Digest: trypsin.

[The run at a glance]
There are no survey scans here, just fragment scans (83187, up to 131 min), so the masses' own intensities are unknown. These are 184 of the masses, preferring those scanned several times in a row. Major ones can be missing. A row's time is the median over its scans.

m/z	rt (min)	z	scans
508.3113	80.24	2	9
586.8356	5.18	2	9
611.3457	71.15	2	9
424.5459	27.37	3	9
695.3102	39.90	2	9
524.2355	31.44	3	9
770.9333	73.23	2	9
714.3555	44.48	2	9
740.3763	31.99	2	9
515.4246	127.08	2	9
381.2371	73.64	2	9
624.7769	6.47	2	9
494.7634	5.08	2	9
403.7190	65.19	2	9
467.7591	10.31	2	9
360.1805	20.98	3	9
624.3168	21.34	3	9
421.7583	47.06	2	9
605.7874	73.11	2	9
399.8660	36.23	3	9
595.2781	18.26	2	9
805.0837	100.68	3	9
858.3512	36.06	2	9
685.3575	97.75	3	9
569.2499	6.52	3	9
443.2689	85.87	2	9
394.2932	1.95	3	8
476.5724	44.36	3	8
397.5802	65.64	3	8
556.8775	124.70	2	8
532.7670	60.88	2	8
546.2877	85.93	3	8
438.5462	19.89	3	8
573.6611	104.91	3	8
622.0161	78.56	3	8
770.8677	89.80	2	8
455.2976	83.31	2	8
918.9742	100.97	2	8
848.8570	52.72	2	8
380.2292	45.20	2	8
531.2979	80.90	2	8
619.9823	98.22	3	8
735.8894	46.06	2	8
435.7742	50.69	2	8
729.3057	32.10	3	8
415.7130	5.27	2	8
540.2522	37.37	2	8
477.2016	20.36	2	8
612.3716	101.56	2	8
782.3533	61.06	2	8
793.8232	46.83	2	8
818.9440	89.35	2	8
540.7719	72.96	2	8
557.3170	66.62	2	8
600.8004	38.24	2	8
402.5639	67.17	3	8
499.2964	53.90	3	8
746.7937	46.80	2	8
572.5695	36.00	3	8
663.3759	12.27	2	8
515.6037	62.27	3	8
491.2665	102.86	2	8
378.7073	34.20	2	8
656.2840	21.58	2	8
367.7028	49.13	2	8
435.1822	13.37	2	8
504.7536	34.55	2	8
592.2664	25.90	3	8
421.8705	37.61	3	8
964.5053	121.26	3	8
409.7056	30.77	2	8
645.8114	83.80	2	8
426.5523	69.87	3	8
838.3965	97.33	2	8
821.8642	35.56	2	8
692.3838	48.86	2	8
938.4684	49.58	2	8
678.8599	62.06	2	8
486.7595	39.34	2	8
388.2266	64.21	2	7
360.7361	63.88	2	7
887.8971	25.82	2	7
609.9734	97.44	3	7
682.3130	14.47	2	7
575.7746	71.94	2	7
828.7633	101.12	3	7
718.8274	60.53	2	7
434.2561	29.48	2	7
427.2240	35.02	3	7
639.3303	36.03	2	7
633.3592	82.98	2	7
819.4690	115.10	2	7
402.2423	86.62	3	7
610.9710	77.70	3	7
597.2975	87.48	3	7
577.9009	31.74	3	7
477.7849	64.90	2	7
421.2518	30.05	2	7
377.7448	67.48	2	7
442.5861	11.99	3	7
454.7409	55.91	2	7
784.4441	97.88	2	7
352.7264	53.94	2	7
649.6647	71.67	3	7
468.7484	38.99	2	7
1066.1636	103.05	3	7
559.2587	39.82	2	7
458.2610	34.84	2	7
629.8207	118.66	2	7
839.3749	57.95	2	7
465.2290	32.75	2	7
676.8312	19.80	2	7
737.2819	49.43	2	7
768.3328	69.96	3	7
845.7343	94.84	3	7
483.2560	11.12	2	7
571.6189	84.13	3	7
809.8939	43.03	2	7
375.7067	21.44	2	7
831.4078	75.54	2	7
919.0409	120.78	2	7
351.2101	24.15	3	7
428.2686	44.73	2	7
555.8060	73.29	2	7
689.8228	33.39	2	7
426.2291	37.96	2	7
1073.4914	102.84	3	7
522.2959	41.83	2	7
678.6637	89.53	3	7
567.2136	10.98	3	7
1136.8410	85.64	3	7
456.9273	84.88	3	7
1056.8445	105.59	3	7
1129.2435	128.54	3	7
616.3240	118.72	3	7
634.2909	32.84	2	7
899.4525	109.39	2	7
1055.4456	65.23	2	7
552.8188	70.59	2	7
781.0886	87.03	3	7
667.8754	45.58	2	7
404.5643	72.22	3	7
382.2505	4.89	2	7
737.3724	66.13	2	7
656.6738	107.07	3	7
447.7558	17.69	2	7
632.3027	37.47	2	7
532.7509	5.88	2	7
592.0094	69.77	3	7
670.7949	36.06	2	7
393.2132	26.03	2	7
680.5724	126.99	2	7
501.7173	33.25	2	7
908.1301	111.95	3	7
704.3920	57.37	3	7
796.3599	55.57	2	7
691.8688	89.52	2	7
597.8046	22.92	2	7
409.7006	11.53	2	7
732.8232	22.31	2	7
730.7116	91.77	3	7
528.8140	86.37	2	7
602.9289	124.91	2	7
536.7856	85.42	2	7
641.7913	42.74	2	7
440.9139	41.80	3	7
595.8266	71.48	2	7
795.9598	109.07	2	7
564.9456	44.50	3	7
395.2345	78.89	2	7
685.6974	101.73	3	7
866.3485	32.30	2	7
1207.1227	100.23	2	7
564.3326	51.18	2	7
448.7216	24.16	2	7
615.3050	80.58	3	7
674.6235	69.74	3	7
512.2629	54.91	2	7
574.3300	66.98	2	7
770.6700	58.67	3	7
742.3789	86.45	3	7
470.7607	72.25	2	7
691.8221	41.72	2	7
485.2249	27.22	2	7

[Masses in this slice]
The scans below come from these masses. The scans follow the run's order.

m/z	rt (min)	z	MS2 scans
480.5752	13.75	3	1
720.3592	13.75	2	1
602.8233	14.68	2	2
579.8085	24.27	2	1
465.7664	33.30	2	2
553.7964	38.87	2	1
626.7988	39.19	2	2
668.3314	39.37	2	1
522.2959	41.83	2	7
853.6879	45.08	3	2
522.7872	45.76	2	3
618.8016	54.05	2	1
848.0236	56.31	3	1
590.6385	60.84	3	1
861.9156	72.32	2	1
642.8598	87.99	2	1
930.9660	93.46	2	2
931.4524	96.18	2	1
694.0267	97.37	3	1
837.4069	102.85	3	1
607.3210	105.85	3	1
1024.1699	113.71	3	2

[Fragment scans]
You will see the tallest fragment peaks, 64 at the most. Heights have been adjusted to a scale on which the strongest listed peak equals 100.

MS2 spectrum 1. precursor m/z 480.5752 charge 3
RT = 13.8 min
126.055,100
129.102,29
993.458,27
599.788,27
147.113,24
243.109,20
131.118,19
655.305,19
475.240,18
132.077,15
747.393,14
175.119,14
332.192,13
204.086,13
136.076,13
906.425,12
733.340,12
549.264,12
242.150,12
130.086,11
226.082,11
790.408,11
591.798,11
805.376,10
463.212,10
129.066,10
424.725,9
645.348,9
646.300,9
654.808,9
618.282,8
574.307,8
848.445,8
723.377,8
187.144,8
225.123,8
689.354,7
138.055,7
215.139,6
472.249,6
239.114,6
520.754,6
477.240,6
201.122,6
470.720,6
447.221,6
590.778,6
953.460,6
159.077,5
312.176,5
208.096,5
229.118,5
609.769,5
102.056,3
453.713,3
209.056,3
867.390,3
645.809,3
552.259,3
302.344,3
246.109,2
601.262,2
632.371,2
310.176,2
Peaks accounted for:
ion	m/z
y1 +K	147.113
y3 +GQ	332.192
y4 +D	447.221
y6 +NK	689.354
y7 +T	790.408
y8 +Y	953.460
y8++	477.240
y9++ +S	520.754
y10++ +G	549.264
y11++ +T	599.788
b2 +IQ	242.150
y1-H2O	129.102
y1-NH3	130.086
y11-H2O++	590.778
y12-H2O++	654.808
y12-NH3++	655.305
b2-NH3	225.123
internal TGS	246.109
imm. Y	136.076
Proposed sequence: IQTGSYTNKDGQK - high, 99%

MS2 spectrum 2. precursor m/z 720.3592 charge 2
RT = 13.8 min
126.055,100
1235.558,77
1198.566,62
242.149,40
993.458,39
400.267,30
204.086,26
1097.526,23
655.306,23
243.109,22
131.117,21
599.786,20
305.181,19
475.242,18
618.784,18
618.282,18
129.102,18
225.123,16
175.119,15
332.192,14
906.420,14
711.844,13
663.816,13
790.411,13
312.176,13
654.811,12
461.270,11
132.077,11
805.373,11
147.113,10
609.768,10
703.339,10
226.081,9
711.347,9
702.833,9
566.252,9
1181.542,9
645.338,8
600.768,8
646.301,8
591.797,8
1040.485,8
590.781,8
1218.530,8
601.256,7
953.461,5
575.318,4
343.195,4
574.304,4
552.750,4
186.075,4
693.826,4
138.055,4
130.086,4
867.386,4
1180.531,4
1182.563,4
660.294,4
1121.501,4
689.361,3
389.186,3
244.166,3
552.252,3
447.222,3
The same neutral mass as scan 1, at another charge and at about the same time. The peaks in common include that scan's b2, y1, y3, y4, y6, y7, y8 and y11++.
Peaks accounted for:
ion	m/z
y1 +K	147.113
y3 +GQ	332.192
y4 +D	447.222
y5 +K	575.318
y6 +N	689.361
y7 +T	790.411
y8 +Y	953.461
y9 +S	1040.485
y10 +G	1097.526
y11 +T	1198.566
y11++	599.786
y12++ +Q	663.816
b2 +IQ	242.149
b3 +T	343.195
y1-H2O	129.102
y1-NH3	130.086
y11-NH3	1181.542
y11-H2O++	590.781
y12-H2O++	654.811
y12-NH3++	655.306
b2-NH3	225.123
parent-H2O++	711.347
parent-NH3++	711.844
Proposed sequence: IQTGSYTNKDGQK - high, 99%

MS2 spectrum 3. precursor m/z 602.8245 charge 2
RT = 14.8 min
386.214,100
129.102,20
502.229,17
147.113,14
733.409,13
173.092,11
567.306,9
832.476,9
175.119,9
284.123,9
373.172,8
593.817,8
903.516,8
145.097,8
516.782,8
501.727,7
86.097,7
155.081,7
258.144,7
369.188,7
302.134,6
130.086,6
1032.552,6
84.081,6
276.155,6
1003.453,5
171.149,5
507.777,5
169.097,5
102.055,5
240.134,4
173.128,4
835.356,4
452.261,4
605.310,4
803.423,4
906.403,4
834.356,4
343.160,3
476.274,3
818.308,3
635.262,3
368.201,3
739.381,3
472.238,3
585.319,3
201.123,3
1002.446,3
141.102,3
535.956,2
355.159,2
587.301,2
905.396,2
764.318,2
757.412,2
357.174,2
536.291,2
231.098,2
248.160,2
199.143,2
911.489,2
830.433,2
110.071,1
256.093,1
Peaks accounted for:
ion	m/z
y1 +K	147.113
y2 +E	276.155
y4 +TV	476.274
y5 +E	605.310
y6 +K	733.409
y7 +V	832.476
y8 +A	903.516
y8++	452.261
y9 +E	1032.552
y9++	516.782
y10++ +T	567.306
b2 +AT	173.092
b3 +E	302.134
b4 +A	373.172
b5 +V	472.238
b8 +KET	830.433
y1-H2O	129.102
y1-NH3	130.086
y2-H2O	258.144
y5-H2O	587.301
y9-H2O++	507.777
b2-H2O	155.081
b3-H2O	284.123
b4-H2O	355.159
b9-H2O	911.489
a2	145.097
parent-H2O++	593.817
imm. K-NH3	84.081
imm. E	102.055
Proposed sequence: ATEAVKETVEK - high, 99%

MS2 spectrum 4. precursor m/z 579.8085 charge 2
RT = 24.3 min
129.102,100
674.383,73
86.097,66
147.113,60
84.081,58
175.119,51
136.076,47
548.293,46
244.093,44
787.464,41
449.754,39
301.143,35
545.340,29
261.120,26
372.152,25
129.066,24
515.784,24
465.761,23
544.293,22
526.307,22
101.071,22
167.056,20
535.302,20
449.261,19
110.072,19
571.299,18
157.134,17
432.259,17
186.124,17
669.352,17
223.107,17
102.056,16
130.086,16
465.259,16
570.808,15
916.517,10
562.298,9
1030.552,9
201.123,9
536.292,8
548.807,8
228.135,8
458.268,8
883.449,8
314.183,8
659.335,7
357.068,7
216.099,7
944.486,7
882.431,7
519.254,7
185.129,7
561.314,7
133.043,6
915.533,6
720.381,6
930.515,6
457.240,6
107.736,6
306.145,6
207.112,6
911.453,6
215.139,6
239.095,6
Peaks accounted for:
ion	m/z
y1 +K	147.113
y3 +RE	432.259
y4 +I	545.340
y5 +E	674.383
y6 +I	787.464
y7 +Q	915.533
y7++	458.268
y8 +D	1030.552
y8++	515.784
y9++ +G	544.293
b2 +AG	129.066
b3 +D	244.093
b4 +Q	372.152
b8	883.449
y1-H2O	129.102
y1-NH3	130.086
y7-H2O++	449.261
y7-NH3++	449.754
a2	101.071
a3	216.099
parent-H2O++	570.808
parent-NH3++	571.299
imm. K-NH3	84.081
imm. L/I	86.097
imm. E	102.056
Proposed sequence: AGDQIEIREK - high, 99%

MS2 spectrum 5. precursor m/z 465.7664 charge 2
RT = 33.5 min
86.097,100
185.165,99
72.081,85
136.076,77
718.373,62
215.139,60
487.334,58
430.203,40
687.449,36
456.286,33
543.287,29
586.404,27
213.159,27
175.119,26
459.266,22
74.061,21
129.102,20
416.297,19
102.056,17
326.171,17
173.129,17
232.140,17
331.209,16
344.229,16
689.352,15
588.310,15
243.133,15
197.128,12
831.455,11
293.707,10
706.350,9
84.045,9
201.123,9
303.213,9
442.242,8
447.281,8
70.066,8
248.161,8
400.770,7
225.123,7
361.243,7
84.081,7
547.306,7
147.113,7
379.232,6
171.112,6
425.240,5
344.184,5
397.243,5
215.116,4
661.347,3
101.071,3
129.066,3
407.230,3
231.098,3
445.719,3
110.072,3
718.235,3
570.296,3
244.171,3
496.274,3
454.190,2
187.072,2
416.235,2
Peaks accounted for:
ion	m/z
y1 +K	147.113
y2 +T	248.161
y3 +L	361.243
y5 +GE	547.306
y6 +N	661.347
y7 +G	718.373
y8 +L	831.455
y8++	416.235
b2 +VL	213.159
b6	570.296
y1-H2O	129.102
y8-H2O++	407.230
a2	185.165
internal ELT-H2O	326.171
internal ELT	344.184
imm. V	72.081
imm. T	74.061
imm. E-H2O	84.045
imm. K-NH3	84.081
imm. L/I	86.097
imm. E	102.056
Proposed sequence: VLGNGELTK - high, 99%

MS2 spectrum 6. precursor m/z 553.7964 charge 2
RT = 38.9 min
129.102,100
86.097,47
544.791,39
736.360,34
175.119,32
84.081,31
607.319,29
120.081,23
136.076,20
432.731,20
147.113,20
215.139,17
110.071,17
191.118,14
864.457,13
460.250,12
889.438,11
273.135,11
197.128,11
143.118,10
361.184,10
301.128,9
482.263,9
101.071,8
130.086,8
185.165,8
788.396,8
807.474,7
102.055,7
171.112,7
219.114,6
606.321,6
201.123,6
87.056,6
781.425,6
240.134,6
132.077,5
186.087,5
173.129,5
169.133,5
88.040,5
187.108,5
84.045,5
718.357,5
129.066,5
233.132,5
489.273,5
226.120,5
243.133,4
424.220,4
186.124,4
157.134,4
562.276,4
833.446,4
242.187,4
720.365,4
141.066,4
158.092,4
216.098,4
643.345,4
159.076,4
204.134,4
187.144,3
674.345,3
Peaks accounted for:
ion	m/z
y1 +R	175.119
y3 +AD	361.184
y4 +V	460.250
y5 +F	607.319
y6 +E	736.360
y7 +K	864.457
y7++	432.731
y8++ +L	489.273
b2 +EL	243.133
y1-NH3	158.092
y6-H2O	718.357
y7-NH3++	424.220
b4-H2O	482.263
a1	102.055
a2	215.139
parent-H2O++	544.791
internal VA-CO	143.118
internal VA	171.112
internal LK	242.187
imm. E-H2O	84.045
imm. K-NH3	84.081
imm. L/I	86.097
imm. D	88.040
imm. F	120.081
Proposed sequence: ELKEFVADR - high, 99%

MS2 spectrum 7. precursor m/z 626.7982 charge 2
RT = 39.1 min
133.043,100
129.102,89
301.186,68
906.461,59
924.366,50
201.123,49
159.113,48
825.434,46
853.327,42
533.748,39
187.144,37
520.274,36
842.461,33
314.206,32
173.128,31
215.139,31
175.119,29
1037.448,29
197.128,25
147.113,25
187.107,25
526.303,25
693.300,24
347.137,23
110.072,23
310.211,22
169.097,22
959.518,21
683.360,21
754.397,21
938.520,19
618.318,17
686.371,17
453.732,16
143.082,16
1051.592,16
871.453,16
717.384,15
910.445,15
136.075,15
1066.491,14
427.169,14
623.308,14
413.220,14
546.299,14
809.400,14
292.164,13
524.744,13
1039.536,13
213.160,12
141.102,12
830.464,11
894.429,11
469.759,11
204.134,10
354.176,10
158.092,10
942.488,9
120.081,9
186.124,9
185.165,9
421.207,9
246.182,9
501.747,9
Peaks accounted for:
ion	m/z
y1 +K	147.113
y2 +V	246.182
y5 +TM[Oxidation]E	623.308
y7 +SV	809.400
y8 +P	906.461
y8++	453.732
y9 +C[Carbamidomethyl]	1066.491
y9++	533.748
b2 +SV	187.107
b3 +C[Carbamidomethyl]	347.137
y1-H2O	129.102
y8-CH4SO	842.461
y9-CH4SO++	501.747
y9-H2O++	524.744
b2-H2O	169.097
a2	159.113
imm. C(cam)	133.043
Proposed sequence: SVC[Carbamidomethyl]PSVTM[Oxidation]EVK - high, 99%
Probably mixed in: TVLIAAHGNSLR, 2+, precursor 626.36. Ions: y1 175.119, b2 201.123, b3 314.206, y5 546.299, y6 683.360, y7 754.397, y8 825.434, y9 938.520

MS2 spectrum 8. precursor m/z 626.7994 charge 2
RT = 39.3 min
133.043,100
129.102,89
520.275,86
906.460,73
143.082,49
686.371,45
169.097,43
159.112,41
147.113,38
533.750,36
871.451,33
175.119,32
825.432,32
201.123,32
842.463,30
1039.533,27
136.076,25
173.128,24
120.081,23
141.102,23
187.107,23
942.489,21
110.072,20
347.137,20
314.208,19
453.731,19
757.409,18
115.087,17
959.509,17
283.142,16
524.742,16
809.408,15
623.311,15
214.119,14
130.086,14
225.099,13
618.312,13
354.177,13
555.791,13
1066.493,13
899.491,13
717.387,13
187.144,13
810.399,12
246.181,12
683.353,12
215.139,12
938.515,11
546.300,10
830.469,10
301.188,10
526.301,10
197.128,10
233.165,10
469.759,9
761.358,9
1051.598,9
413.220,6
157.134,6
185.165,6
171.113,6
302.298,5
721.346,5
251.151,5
Same precursor as scan 7 and at about the same time. Recurring here: scan 7's y1, y2, y5, y7, y8, y8++, y9 and y9++.
Peaks accounted for:
ion	m/z
y1 +K	147.113
y2 +V	246.181
y5 +TM[Oxidation]E	623.311
y7 +SV	809.408
y8 +P	906.460
y8++	453.731
y9 +C[Carbamidomethyl]	1066.493
y9++	533.750
b2 +SV	187.107
b3 +C[Carbamidomethyl]	347.137
y1-H2O	129.102
y1-NH3	130.086
y8-CH4SO	842.463
y9-H2O++	524.742
b2-H2O	169.097
a2	159.112
imm. C(cam)	133.043
Proposed sequence: SVC[Carbamidomethyl]PSVTM[Oxidation]EVK - high, 99%
Probably mixed in: TVLIAAHGNSLR, 2+, precursor 626.36. Ions: y1 175.119, b2 201.123, b3 314.208, y5 546.300, y8 825.432, y9 938.515, y10 1051.598

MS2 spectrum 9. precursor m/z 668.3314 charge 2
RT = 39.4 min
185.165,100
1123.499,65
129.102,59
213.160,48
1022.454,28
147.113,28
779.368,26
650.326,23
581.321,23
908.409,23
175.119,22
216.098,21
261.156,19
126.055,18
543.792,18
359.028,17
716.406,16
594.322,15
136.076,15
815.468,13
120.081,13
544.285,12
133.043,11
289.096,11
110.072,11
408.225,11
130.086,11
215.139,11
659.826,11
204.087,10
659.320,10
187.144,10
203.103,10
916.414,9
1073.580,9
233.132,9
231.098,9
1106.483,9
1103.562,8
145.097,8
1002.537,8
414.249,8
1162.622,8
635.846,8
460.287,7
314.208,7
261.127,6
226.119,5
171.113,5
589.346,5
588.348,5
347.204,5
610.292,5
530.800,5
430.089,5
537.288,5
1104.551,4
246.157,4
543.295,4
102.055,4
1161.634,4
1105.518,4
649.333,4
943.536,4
Peaks accounted for:
ion	m/z
y1 +K	147.113
y2 +N	261.156
y3 +F	408.225
y5 +NQ	650.326
y6 +E	779.368
y7 +E	908.409
y8 +N	1022.454
y9 +T	1123.499
b2 +VL	213.160
b3 +T	314.208
y1-H2O	129.102
y1-NH3	130.086
y9-NH3	1106.483
a2	185.165
parent-H2O++	659.320
internal LT-CO	187.144
internal LT	215.139
internal TN	216.098
imm. E	102.055
imm. F	120.081
parent-H2O++ iso1	659.826
Proposed sequence: VLTNEENQFNK - high, 99%

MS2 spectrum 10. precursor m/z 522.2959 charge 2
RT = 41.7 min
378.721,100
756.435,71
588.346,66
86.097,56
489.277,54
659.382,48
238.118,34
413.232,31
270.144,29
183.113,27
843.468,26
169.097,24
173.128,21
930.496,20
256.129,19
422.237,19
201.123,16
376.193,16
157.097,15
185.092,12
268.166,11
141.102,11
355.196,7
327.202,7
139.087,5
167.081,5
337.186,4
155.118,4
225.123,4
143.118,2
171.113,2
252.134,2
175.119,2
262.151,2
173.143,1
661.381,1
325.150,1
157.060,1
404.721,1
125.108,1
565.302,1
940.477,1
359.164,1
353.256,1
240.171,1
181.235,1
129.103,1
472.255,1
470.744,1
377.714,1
Peaks accounted for:
ion	m/z
y1 +R	175.119
y2 +S	262.151
y3 +N	376.193
y4 +I	489.277
y5 +V	588.346
y6 +A	659.382
y7 +P	756.435
y7++	378.721
y8 +S	843.468
y8++	422.237
y9 +S	930.496
b2 +LS	201.123
y3-NH3	359.164
y4-NH3	472.255
y8-H2O++	413.232
b2-H2O	183.113
b3-H2O	270.144
a2	173.128
internal PA-CO	141.102
internal AV-CO	143.118
internal SP-CO	157.097
internal SP-H2O	167.081
internal PA	169.097
internal AV	171.113
internal SP	185.092
internal SPA-H2O	238.118
internal SPA	256.129
internal PAV	268.166
internal VIN	327.202
internal SPAV	355.196
imm. L/I	86.097
Proposed sequence: LSSPAVINSR - high, 99%

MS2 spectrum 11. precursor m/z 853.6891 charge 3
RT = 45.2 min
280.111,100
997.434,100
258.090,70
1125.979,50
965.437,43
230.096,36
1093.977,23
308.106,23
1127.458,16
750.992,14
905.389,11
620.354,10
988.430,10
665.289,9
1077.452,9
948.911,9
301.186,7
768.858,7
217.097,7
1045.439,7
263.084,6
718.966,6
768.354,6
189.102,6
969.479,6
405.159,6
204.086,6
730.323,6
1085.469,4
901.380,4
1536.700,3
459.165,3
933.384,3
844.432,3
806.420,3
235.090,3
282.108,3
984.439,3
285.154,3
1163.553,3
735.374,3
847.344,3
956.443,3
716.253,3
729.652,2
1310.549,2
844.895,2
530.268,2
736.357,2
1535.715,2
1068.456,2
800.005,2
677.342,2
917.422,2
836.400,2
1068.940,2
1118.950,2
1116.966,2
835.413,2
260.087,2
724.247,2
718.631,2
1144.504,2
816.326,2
Peaks accounted for:
ion	m/z
y3 +PGK	301.186
y5 +RY	620.354
y6 +D	735.374
y7 +A	806.420
y8 +Y	969.479
y10 +GH	1163.553
y13 +PQM[Oxidation]	1535.715
y13++	768.354
y16++ +GGC[Carbamidomethyl]	905.389
y17++ +S	948.911
y18++ +P	997.434
y19++ +C[Carbamidomethyl]	1077.452
y20++ +P	1125.979
y20+++	750.992
y21+++ +F	800.005
b2 +C[Carbamidomethyl]F	308.106
b3 +P	405.159
y13-CH4SO++	736.357
y18-CH4SO++	965.437
y18-H2O++	988.430
y19-H2O++	1068.456
y19-NH3++	1068.940
y20-CH4SO++	1093.977
y20-H2O++	1116.966
a2	280.111
parent-H2O+++	847.344
internal PC[Carbamidomethyl]-CO	230.096
internal PC[Carbamidomethyl]	258.090
internal PSGGC[Carbamidomethyl]	459.165
y13++ iso1	768.858
Proposed sequence: C[Carbamidomethyl]FPC[Carbamidomethyl]PSGGC[Carbamidomethyl]PQM[Oxidation]GHYADRYPGK picked at isotope +1 - fairly high, 95%

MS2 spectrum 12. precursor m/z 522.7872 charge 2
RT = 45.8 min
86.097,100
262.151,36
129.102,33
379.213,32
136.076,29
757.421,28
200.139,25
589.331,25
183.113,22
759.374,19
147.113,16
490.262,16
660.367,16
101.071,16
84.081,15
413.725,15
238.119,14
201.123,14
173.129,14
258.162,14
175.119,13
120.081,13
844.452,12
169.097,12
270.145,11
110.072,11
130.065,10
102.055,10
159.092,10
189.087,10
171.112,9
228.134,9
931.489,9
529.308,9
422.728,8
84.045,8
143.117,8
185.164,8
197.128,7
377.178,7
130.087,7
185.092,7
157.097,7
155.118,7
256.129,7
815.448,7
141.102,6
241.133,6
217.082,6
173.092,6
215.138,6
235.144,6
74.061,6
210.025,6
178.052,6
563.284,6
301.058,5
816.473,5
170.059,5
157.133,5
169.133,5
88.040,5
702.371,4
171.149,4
Against scan 10, the neutral mass is about 0.98 Da heavier. Shared peaks include that scan's b2, y1 and y2. Shifted by that mass: scan 10's y3 to 377.178, y4 to 490.262, y5 to 589.331, y6 to 660.367, y7 to 757.421.
Peaks accounted for:
ion	m/z
y1 +R	175.119
y2 +S	262.151
y3 +N[Deamidated]	377.178
y4 +I	490.262
y5 +V	589.331
y6 +A	660.367
y7 +P	757.421
y7++	379.213
y8 +S	844.452
y8++	422.728
y9 +S	931.489
b2 +LS	201.123
y8-H2O++	413.725
b2-H2O	183.113
b3-H2O	270.145
a2	173.129
internal PA-CO	141.102
internal AV-CO	143.117
internal SP-CO	157.097
internal PA	169.097
internal AV	171.112
internal SP	185.092
internal SPA-H2O	238.119
internal SPA	256.129
imm. L/I	86.097
Proposed sequence: LSSPAVIN[Deamidated]SR - high, 99%

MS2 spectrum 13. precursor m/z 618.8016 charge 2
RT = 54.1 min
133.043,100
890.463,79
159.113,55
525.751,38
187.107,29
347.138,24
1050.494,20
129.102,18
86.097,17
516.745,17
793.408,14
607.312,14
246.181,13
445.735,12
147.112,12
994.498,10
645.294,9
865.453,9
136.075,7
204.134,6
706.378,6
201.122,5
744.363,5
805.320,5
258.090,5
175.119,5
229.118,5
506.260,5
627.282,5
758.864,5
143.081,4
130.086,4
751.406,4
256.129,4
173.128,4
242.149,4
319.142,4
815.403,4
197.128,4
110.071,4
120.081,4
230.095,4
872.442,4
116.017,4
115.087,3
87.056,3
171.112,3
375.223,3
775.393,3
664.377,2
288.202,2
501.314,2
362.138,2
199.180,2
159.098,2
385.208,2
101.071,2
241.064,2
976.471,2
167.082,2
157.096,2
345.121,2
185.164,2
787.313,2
Against scan 7, the neutral mass is about 15.99 Da lighter. Shared peaks include that scan's b2, b3, y1 and y2. Shifted by that mass, divided by the ion's charge: that scan's y5 to 607.312, y7 to 793.408, y8 to 890.463, y8++ to 445.735, y9 to 1050.494.
Peaks accounted for:
ion	m/z
y1 +K	147.112
y2 +V	246.181
y3 +E	375.223
y4 +M	506.260
y5 +T	607.312
y6 +V	706.378
y7 +S	793.408
y8 +P	890.463
y8++	445.735
y9 +C[Carbamidomethyl]	1050.494
y9++	525.751
b2 +SV	187.107
b3 +C[Carbamidomethyl]	347.138
y1-H2O	129.102
y1-NH3	130.086
y7-H2O	775.393
y9-H2O++	516.745
a2	159.113
a3	319.142
internal VT-CO	173.128
internal VT	201.122
internal EV	229.118
internal C[Carbamidomethyl]P-CO	230.095
internal C[Carbamidomethyl]P	258.090
internal C[Carbamidomethyl]PS	345.121
internal TME	362.138
internal PSVT	385.208
internal PSVTME	645.294
imm. C(cam)	133.043
Proposed sequence: SVC[Carbamidomethyl]PSVTMEVK - high, 99%

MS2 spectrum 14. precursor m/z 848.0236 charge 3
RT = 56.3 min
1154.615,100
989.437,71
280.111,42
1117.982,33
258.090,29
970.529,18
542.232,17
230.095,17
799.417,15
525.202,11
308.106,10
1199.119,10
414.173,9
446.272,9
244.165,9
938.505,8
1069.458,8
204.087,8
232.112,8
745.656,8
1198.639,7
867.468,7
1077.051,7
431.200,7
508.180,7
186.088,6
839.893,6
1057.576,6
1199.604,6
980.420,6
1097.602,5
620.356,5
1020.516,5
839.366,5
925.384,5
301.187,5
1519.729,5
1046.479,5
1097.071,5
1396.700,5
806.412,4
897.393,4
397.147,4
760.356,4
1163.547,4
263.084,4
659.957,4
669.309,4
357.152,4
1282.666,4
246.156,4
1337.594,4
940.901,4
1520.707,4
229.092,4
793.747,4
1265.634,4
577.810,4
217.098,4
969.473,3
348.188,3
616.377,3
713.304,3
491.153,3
Peaks accounted for:
ion	m/z
y3 +PGK	301.187
y5 +RY	620.356
y7 +AD	806.412
y8 +Y	969.473
y10 +GH	1163.547
y13 +PQM	1519.729
y13++	760.356
y16++ +GGC[Carbamidomethyl]	897.393
y17++ +S	940.901
y18++ +P	989.437
y19++ +C[Carbamidomethyl]	1069.458
y19+++	713.304
y20++ +P	1117.982
y20+++	745.656
b2 +C[Carbamidomethyl]F	308.106
y18-H2O++	980.420
a2	280.111
Proposed sequence: C[Carbamidomethyl]FPC[Carbamidomethyl]PSGGC[Carbamidomethyl]PQMGHYADRYPGK - high, 99%

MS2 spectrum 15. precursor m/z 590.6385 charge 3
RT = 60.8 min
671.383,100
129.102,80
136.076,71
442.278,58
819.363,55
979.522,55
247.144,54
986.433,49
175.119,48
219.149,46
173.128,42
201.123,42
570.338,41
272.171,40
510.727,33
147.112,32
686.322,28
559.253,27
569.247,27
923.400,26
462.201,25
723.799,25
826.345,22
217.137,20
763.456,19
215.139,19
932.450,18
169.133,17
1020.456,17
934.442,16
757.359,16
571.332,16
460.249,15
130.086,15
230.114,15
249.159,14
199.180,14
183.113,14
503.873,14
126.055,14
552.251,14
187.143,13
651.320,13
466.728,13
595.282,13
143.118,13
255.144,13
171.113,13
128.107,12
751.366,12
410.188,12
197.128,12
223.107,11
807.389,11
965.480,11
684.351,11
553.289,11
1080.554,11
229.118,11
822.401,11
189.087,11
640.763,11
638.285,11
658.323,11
Peaks accounted for:
ion	m/z
y1 +R	175.119
y2 +P	272.171
y4 +GL	442.278
y5 +Q	570.338
y6 +T	671.383
b7	686.322
b8 +A	757.359
b11 +GGD	986.433
y2-NH3	255.144
y15-NH3++	684.351
b6-H2O	569.247
Proposed sequence: TFHSGGVAGGDITQGLPR - fairly high, 90%

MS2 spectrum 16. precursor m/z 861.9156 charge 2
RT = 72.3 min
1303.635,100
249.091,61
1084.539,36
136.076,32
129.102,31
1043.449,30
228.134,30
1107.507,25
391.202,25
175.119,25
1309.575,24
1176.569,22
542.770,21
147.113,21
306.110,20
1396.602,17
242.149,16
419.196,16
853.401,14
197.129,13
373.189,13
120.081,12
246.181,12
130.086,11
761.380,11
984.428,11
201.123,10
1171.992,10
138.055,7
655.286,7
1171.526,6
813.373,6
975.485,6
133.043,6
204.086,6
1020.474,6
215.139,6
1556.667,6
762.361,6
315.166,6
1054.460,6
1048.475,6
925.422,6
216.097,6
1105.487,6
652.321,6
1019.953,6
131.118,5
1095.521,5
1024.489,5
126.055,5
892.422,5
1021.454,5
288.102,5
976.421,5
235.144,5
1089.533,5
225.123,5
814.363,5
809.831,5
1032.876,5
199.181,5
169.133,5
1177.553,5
Peaks accounted for:
ion	m/z
y1 +R	175.119
y7	761.380
y8 +M	892.422
y9 +Q	1020.474
y10 +S	1107.507
y12 +PV	1303.635
y12++	652.321
b2 +M[Oxidation]T	249.091
b3 +G	306.110
b4 +I	419.196
b3-H2O	288.102
b8-NH3	813.373
a4	391.202
internal VSQ	315.166
Proposed sequence: M[Oxidation]TGIPVSQMGATDIER picked at isotope +1 - high, 99%

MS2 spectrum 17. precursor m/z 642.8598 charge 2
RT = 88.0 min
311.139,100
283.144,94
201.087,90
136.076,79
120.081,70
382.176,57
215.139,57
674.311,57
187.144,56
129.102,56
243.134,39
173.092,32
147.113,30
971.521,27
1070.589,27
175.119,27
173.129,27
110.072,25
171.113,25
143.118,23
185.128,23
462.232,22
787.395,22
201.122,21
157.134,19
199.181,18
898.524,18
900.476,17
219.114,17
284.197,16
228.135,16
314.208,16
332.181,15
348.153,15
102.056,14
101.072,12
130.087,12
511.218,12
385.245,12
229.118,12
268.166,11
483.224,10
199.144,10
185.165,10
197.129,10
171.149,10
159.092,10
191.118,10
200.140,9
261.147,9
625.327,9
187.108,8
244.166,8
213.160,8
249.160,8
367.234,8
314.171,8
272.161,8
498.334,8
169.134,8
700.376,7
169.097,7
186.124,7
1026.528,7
Peaks accounted for: no assignments
Proposed sequence: unassigned

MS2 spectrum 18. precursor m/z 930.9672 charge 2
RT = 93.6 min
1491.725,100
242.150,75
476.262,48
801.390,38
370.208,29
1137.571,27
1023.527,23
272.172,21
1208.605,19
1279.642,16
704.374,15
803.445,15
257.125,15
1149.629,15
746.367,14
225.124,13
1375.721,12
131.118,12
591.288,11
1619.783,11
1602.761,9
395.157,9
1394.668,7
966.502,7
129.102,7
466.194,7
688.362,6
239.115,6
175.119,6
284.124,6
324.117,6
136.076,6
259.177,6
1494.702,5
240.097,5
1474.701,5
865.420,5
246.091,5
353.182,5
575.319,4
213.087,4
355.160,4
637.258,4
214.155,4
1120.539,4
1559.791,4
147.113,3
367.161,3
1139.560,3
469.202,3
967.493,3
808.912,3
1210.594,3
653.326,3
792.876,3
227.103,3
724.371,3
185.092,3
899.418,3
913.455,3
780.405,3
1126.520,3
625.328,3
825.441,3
Peaks accounted for:
ion	m/z
y1 +R	175.119
y2 +P	272.172
y4 +GF	476.262
y5 +D	591.288
y6 +L	704.374
y7 +V	803.445
y8 +Y	966.502
y9 +G	1023.527
y10 +N	1137.571
y11 +A	1208.605
y12 +A	1279.642
y13 +D	1394.668
y14 +P	1491.725
y14++	746.367
y15 +Q	1619.783
b2 +IQ	242.150
b3 +Q	370.208
b6 +PDA	653.326
y10-NH3	1120.539
y14-NH3	1474.701
y15-NH3	1602.761
y15-H2O++	801.390
y16-H2O++	865.420
b2-NH3	225.124
b3-NH3	353.182
a2	214.155
a6	625.328
internal PD-CO	185.092
internal PD	213.087
internal QQ	257.125
internal PDA	284.124
internal PDAA	355.160
internal QQPD	469.202
imm. Y	136.076
Proposed sequence: IQQPDAANGYVLDGFPR - high, 99%

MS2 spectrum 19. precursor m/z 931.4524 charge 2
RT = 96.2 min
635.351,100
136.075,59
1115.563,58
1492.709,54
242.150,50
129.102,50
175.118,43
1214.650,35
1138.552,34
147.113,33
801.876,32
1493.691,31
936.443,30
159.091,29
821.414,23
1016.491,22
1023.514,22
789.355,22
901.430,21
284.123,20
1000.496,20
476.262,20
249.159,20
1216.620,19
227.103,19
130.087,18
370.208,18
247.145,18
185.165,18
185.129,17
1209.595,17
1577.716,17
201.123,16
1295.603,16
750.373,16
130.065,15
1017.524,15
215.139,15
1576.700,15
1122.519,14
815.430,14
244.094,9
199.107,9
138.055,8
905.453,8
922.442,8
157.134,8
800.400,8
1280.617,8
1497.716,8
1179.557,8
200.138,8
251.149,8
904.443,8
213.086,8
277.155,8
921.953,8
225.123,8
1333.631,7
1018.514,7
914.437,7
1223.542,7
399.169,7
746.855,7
Relative to scan 18, the neutral mass is about 0.97 Da heavier. The peaks in common include that scan's b2, b3, y1, y4 and y9. Moved by the same mass, divided by the ion's charge: scan 18's y10 to 1138.552, y11 to 1209.595, y12 to 1280.617, y14 to 1492.709, y14++ to 746.855.
Peaks accounted for:
ion	m/z
y1 +R	175.118
y4 +GFP	476.262
y9	1023.514
y10 +N[Deamidated]	1138.552
y11 +A	1209.595
y12 +A	1280.617
y14 +PD	1492.709
y14++	746.855
b2 +IQ	242.150
b3 +Q	370.208
y15-H2O++	801.876
b2-NH3	225.123
parent-H2O++	922.442
internal AN[Deamidated]G	244.094
internal PDA	284.123
imm. Y	136.075
Proposed sequence: IQQPDAAN[Deamidated]GYVLDGFPR - high, 99%

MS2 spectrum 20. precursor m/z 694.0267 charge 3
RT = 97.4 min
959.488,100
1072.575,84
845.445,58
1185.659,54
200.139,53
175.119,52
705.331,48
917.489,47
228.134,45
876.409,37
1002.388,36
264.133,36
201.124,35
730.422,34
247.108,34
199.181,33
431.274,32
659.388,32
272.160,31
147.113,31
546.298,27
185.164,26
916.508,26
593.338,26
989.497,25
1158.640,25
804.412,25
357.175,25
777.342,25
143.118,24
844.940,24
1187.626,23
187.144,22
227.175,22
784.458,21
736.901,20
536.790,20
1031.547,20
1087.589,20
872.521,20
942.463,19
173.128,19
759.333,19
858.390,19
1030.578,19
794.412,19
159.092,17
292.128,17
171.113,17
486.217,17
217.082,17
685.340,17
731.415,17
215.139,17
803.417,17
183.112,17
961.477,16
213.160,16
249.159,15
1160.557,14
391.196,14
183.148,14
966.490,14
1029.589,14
Peaks accounted for:
ion	m/z
y1 +R	175.119
y4 +AGK	431.274
y5 +D	546.298
y6 +L	659.388
y7 +A	730.422
y8 +D	845.445
y9 +N	959.488
y10 +L	1072.575
y10++	536.790
y11 +I	1185.659
y11++	593.338
y14++ +TSV	736.901
y15++ +D	794.412
y16++ +T	844.940
b2 +QY	292.128
b3 +V	391.196
y9-NH3	942.463
b7-H2O	777.342
b8-H2O	876.409
b9-H2O	989.497
a2	264.133
internal VT-CO	173.128
internal VT-H2O	183.112
internal VI-CO	185.164
internal IL-CO	199.181
internal LN-CO	200.139
internal VT	201.124
internal VI	213.160
internal TD	217.082
internal IL	227.175
internal LN	228.134
internal LDAG	357.175
Proposed sequence: QYVTDTSVILNDALDAGKR picked at isotope +1 - high, 99%

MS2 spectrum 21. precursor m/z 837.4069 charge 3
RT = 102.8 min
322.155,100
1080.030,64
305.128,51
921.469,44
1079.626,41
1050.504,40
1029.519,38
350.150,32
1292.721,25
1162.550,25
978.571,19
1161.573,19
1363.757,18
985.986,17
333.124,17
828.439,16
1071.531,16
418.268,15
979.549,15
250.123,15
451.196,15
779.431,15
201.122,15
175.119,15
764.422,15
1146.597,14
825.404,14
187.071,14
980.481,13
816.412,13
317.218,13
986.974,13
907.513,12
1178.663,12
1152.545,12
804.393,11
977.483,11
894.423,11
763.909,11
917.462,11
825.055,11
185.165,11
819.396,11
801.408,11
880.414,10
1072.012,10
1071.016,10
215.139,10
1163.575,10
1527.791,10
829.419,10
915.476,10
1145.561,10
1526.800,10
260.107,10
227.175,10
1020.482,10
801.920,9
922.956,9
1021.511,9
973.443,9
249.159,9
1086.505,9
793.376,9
Peaks accounted for:
ion	m/z
y3 +GLK	317.218
y4 +T	418.268
y7 +DFV	779.431
y8 +K	907.513
y9 +A	978.571
y10 +T	1079.626
y11 +V	1178.663
y12 +N	1292.721
y13 +A	1363.757
y14 +Y	1526.800
y14++	763.909
y15++ +E	828.439
y17++ +GE	921.469
y18++ +E	985.986
y19++ +S	1029.519
y20++ +T	1080.030
y21++ +Y	1161.573
b2 +WY	350.150
b3 +T	451.196
y4-NH3++	201.122
y18-NH3++	977.483
y19-H2O++	1020.482
y20-H2O++	1071.016
y20-NH3++	1071.531
y21-H2O++	1152.545
a2	322.155
internal EG	187.071
y14 iso1	1527.791
Proposed sequence: WYTSEGEEYANVTAKDFVTGLK picked at isotope +2 - high, 99%

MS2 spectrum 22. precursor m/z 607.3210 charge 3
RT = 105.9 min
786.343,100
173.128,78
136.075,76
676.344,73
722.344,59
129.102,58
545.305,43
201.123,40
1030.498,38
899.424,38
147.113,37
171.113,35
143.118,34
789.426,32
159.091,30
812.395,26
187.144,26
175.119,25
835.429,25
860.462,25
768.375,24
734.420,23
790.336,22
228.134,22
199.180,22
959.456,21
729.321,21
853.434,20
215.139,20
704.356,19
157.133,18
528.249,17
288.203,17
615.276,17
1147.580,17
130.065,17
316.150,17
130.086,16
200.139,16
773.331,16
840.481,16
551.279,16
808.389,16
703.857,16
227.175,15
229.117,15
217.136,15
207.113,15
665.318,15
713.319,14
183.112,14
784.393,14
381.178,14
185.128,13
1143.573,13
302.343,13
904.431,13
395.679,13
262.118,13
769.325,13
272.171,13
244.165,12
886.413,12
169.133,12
Peaks accounted for:
ion	m/z
y1 +K	147.113
y3++ +FA	183.112
y5 +EG	551.279
y13++	703.857
y14++ +E	768.375
y16++ +GI	853.434
b2 +IG	171.113
y1-H2O	129.102
y1-NH3	130.086
y2-H2O	200.139
y2-NH3	201.123
a2	143.118
y13++ iso1	704.356
Proposed sequence: IGIEGVAEELEKEGFAK picked at isotope +1 - low, 45%; alternatively IGLEGVAEELEKEGFAK picked at isotope +1 - low, 45%

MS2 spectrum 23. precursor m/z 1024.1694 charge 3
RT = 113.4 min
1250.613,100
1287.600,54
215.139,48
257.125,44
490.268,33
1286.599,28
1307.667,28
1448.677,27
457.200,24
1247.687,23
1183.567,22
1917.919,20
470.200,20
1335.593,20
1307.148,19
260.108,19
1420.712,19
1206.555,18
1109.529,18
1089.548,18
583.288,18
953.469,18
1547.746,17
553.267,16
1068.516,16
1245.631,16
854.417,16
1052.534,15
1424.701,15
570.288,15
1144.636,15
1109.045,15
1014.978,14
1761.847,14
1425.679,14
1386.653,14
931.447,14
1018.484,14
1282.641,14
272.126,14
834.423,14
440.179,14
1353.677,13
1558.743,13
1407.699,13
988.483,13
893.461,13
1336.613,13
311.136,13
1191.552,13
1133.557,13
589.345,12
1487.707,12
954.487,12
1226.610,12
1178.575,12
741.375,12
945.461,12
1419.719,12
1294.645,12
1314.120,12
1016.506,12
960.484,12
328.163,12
Peaks accounted for:
ion	m/z
y6	741.375
y8 +GF	945.461
y10 +C[Carbamidomethyl]T	1206.555
y11 +E	1335.593
y12 +L	1448.677
y13 +V	1547.746
y15 +DV	1761.847
y17 +GV	1917.919
y20++ +GEI	1109.045
y22++ +PW	1250.613
y23++ +L	1307.148
b3 +ANA	257.125
b4 +A	328.163
b5 +E	457.200
b6 +L	570.288
b4-NH3	311.136
b5-NH3	440.179
b6-NH3	553.267
internal AAE	272.126
internal PWGEI	583.288
Proposed sequence: ANAAELPWGEIGVDVVLEC[Carbamidomethyl]TGFYTSKDK picked at isotope +1 - fairly high, 90%

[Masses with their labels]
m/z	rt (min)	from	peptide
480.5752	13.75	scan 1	IQTGSYTNKDGQK
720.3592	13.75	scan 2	IQTGSYTNKDGQK
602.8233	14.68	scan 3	ATEAVKETVEK
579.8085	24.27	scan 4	AGDQIEIREK
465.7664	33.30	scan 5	VLGNGELTK
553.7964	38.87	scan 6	ELKEFVADR
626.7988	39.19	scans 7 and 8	SVC[Carbamidomethyl]PSVTM[Oxidation]EVK
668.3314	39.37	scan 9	VLTNEENQFNK
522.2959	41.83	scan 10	LSSPAVINSR
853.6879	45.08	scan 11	C[Carbamidomethyl]FPC[Carbamidomethyl]PSGGC[Carbamidomethyl]PQM[Oxidation]GHYADRYPGK picked at isotope +1
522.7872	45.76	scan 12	LSSPAVIN[Deamidated]SR
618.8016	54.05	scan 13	SVC[Carbamidomethyl]PSVTMEVK
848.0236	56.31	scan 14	C[Carbamidomethyl]FPC[Carbamidomethyl]PSGGC[Carbamidomethyl]PQMGHYADRYPGK
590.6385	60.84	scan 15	TFHSGGVAGGDITQGLPR
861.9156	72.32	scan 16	M[Oxidation]TGIPVSQMGATDIER picked at isotope +1
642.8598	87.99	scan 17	unknown
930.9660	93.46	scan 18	IQQPDAANGYVLDGFPR
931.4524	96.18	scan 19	IQQPDAAN[Deamidated]GYVLDGFPR
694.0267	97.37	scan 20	QYVTDTSVILNDALDAGKR picked at isotope +1
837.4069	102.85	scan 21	WYTSEGEEYANVTAKDFVTGLK picked at isotope +2
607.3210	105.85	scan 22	IGIEGVAEELEKEGFAK picked at isotope +1 (I or L uncertain)
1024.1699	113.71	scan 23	ANAAELPWGEIGVDVVLEC[Carbamidomethyl]TGFYTSKDK picked at isotope +1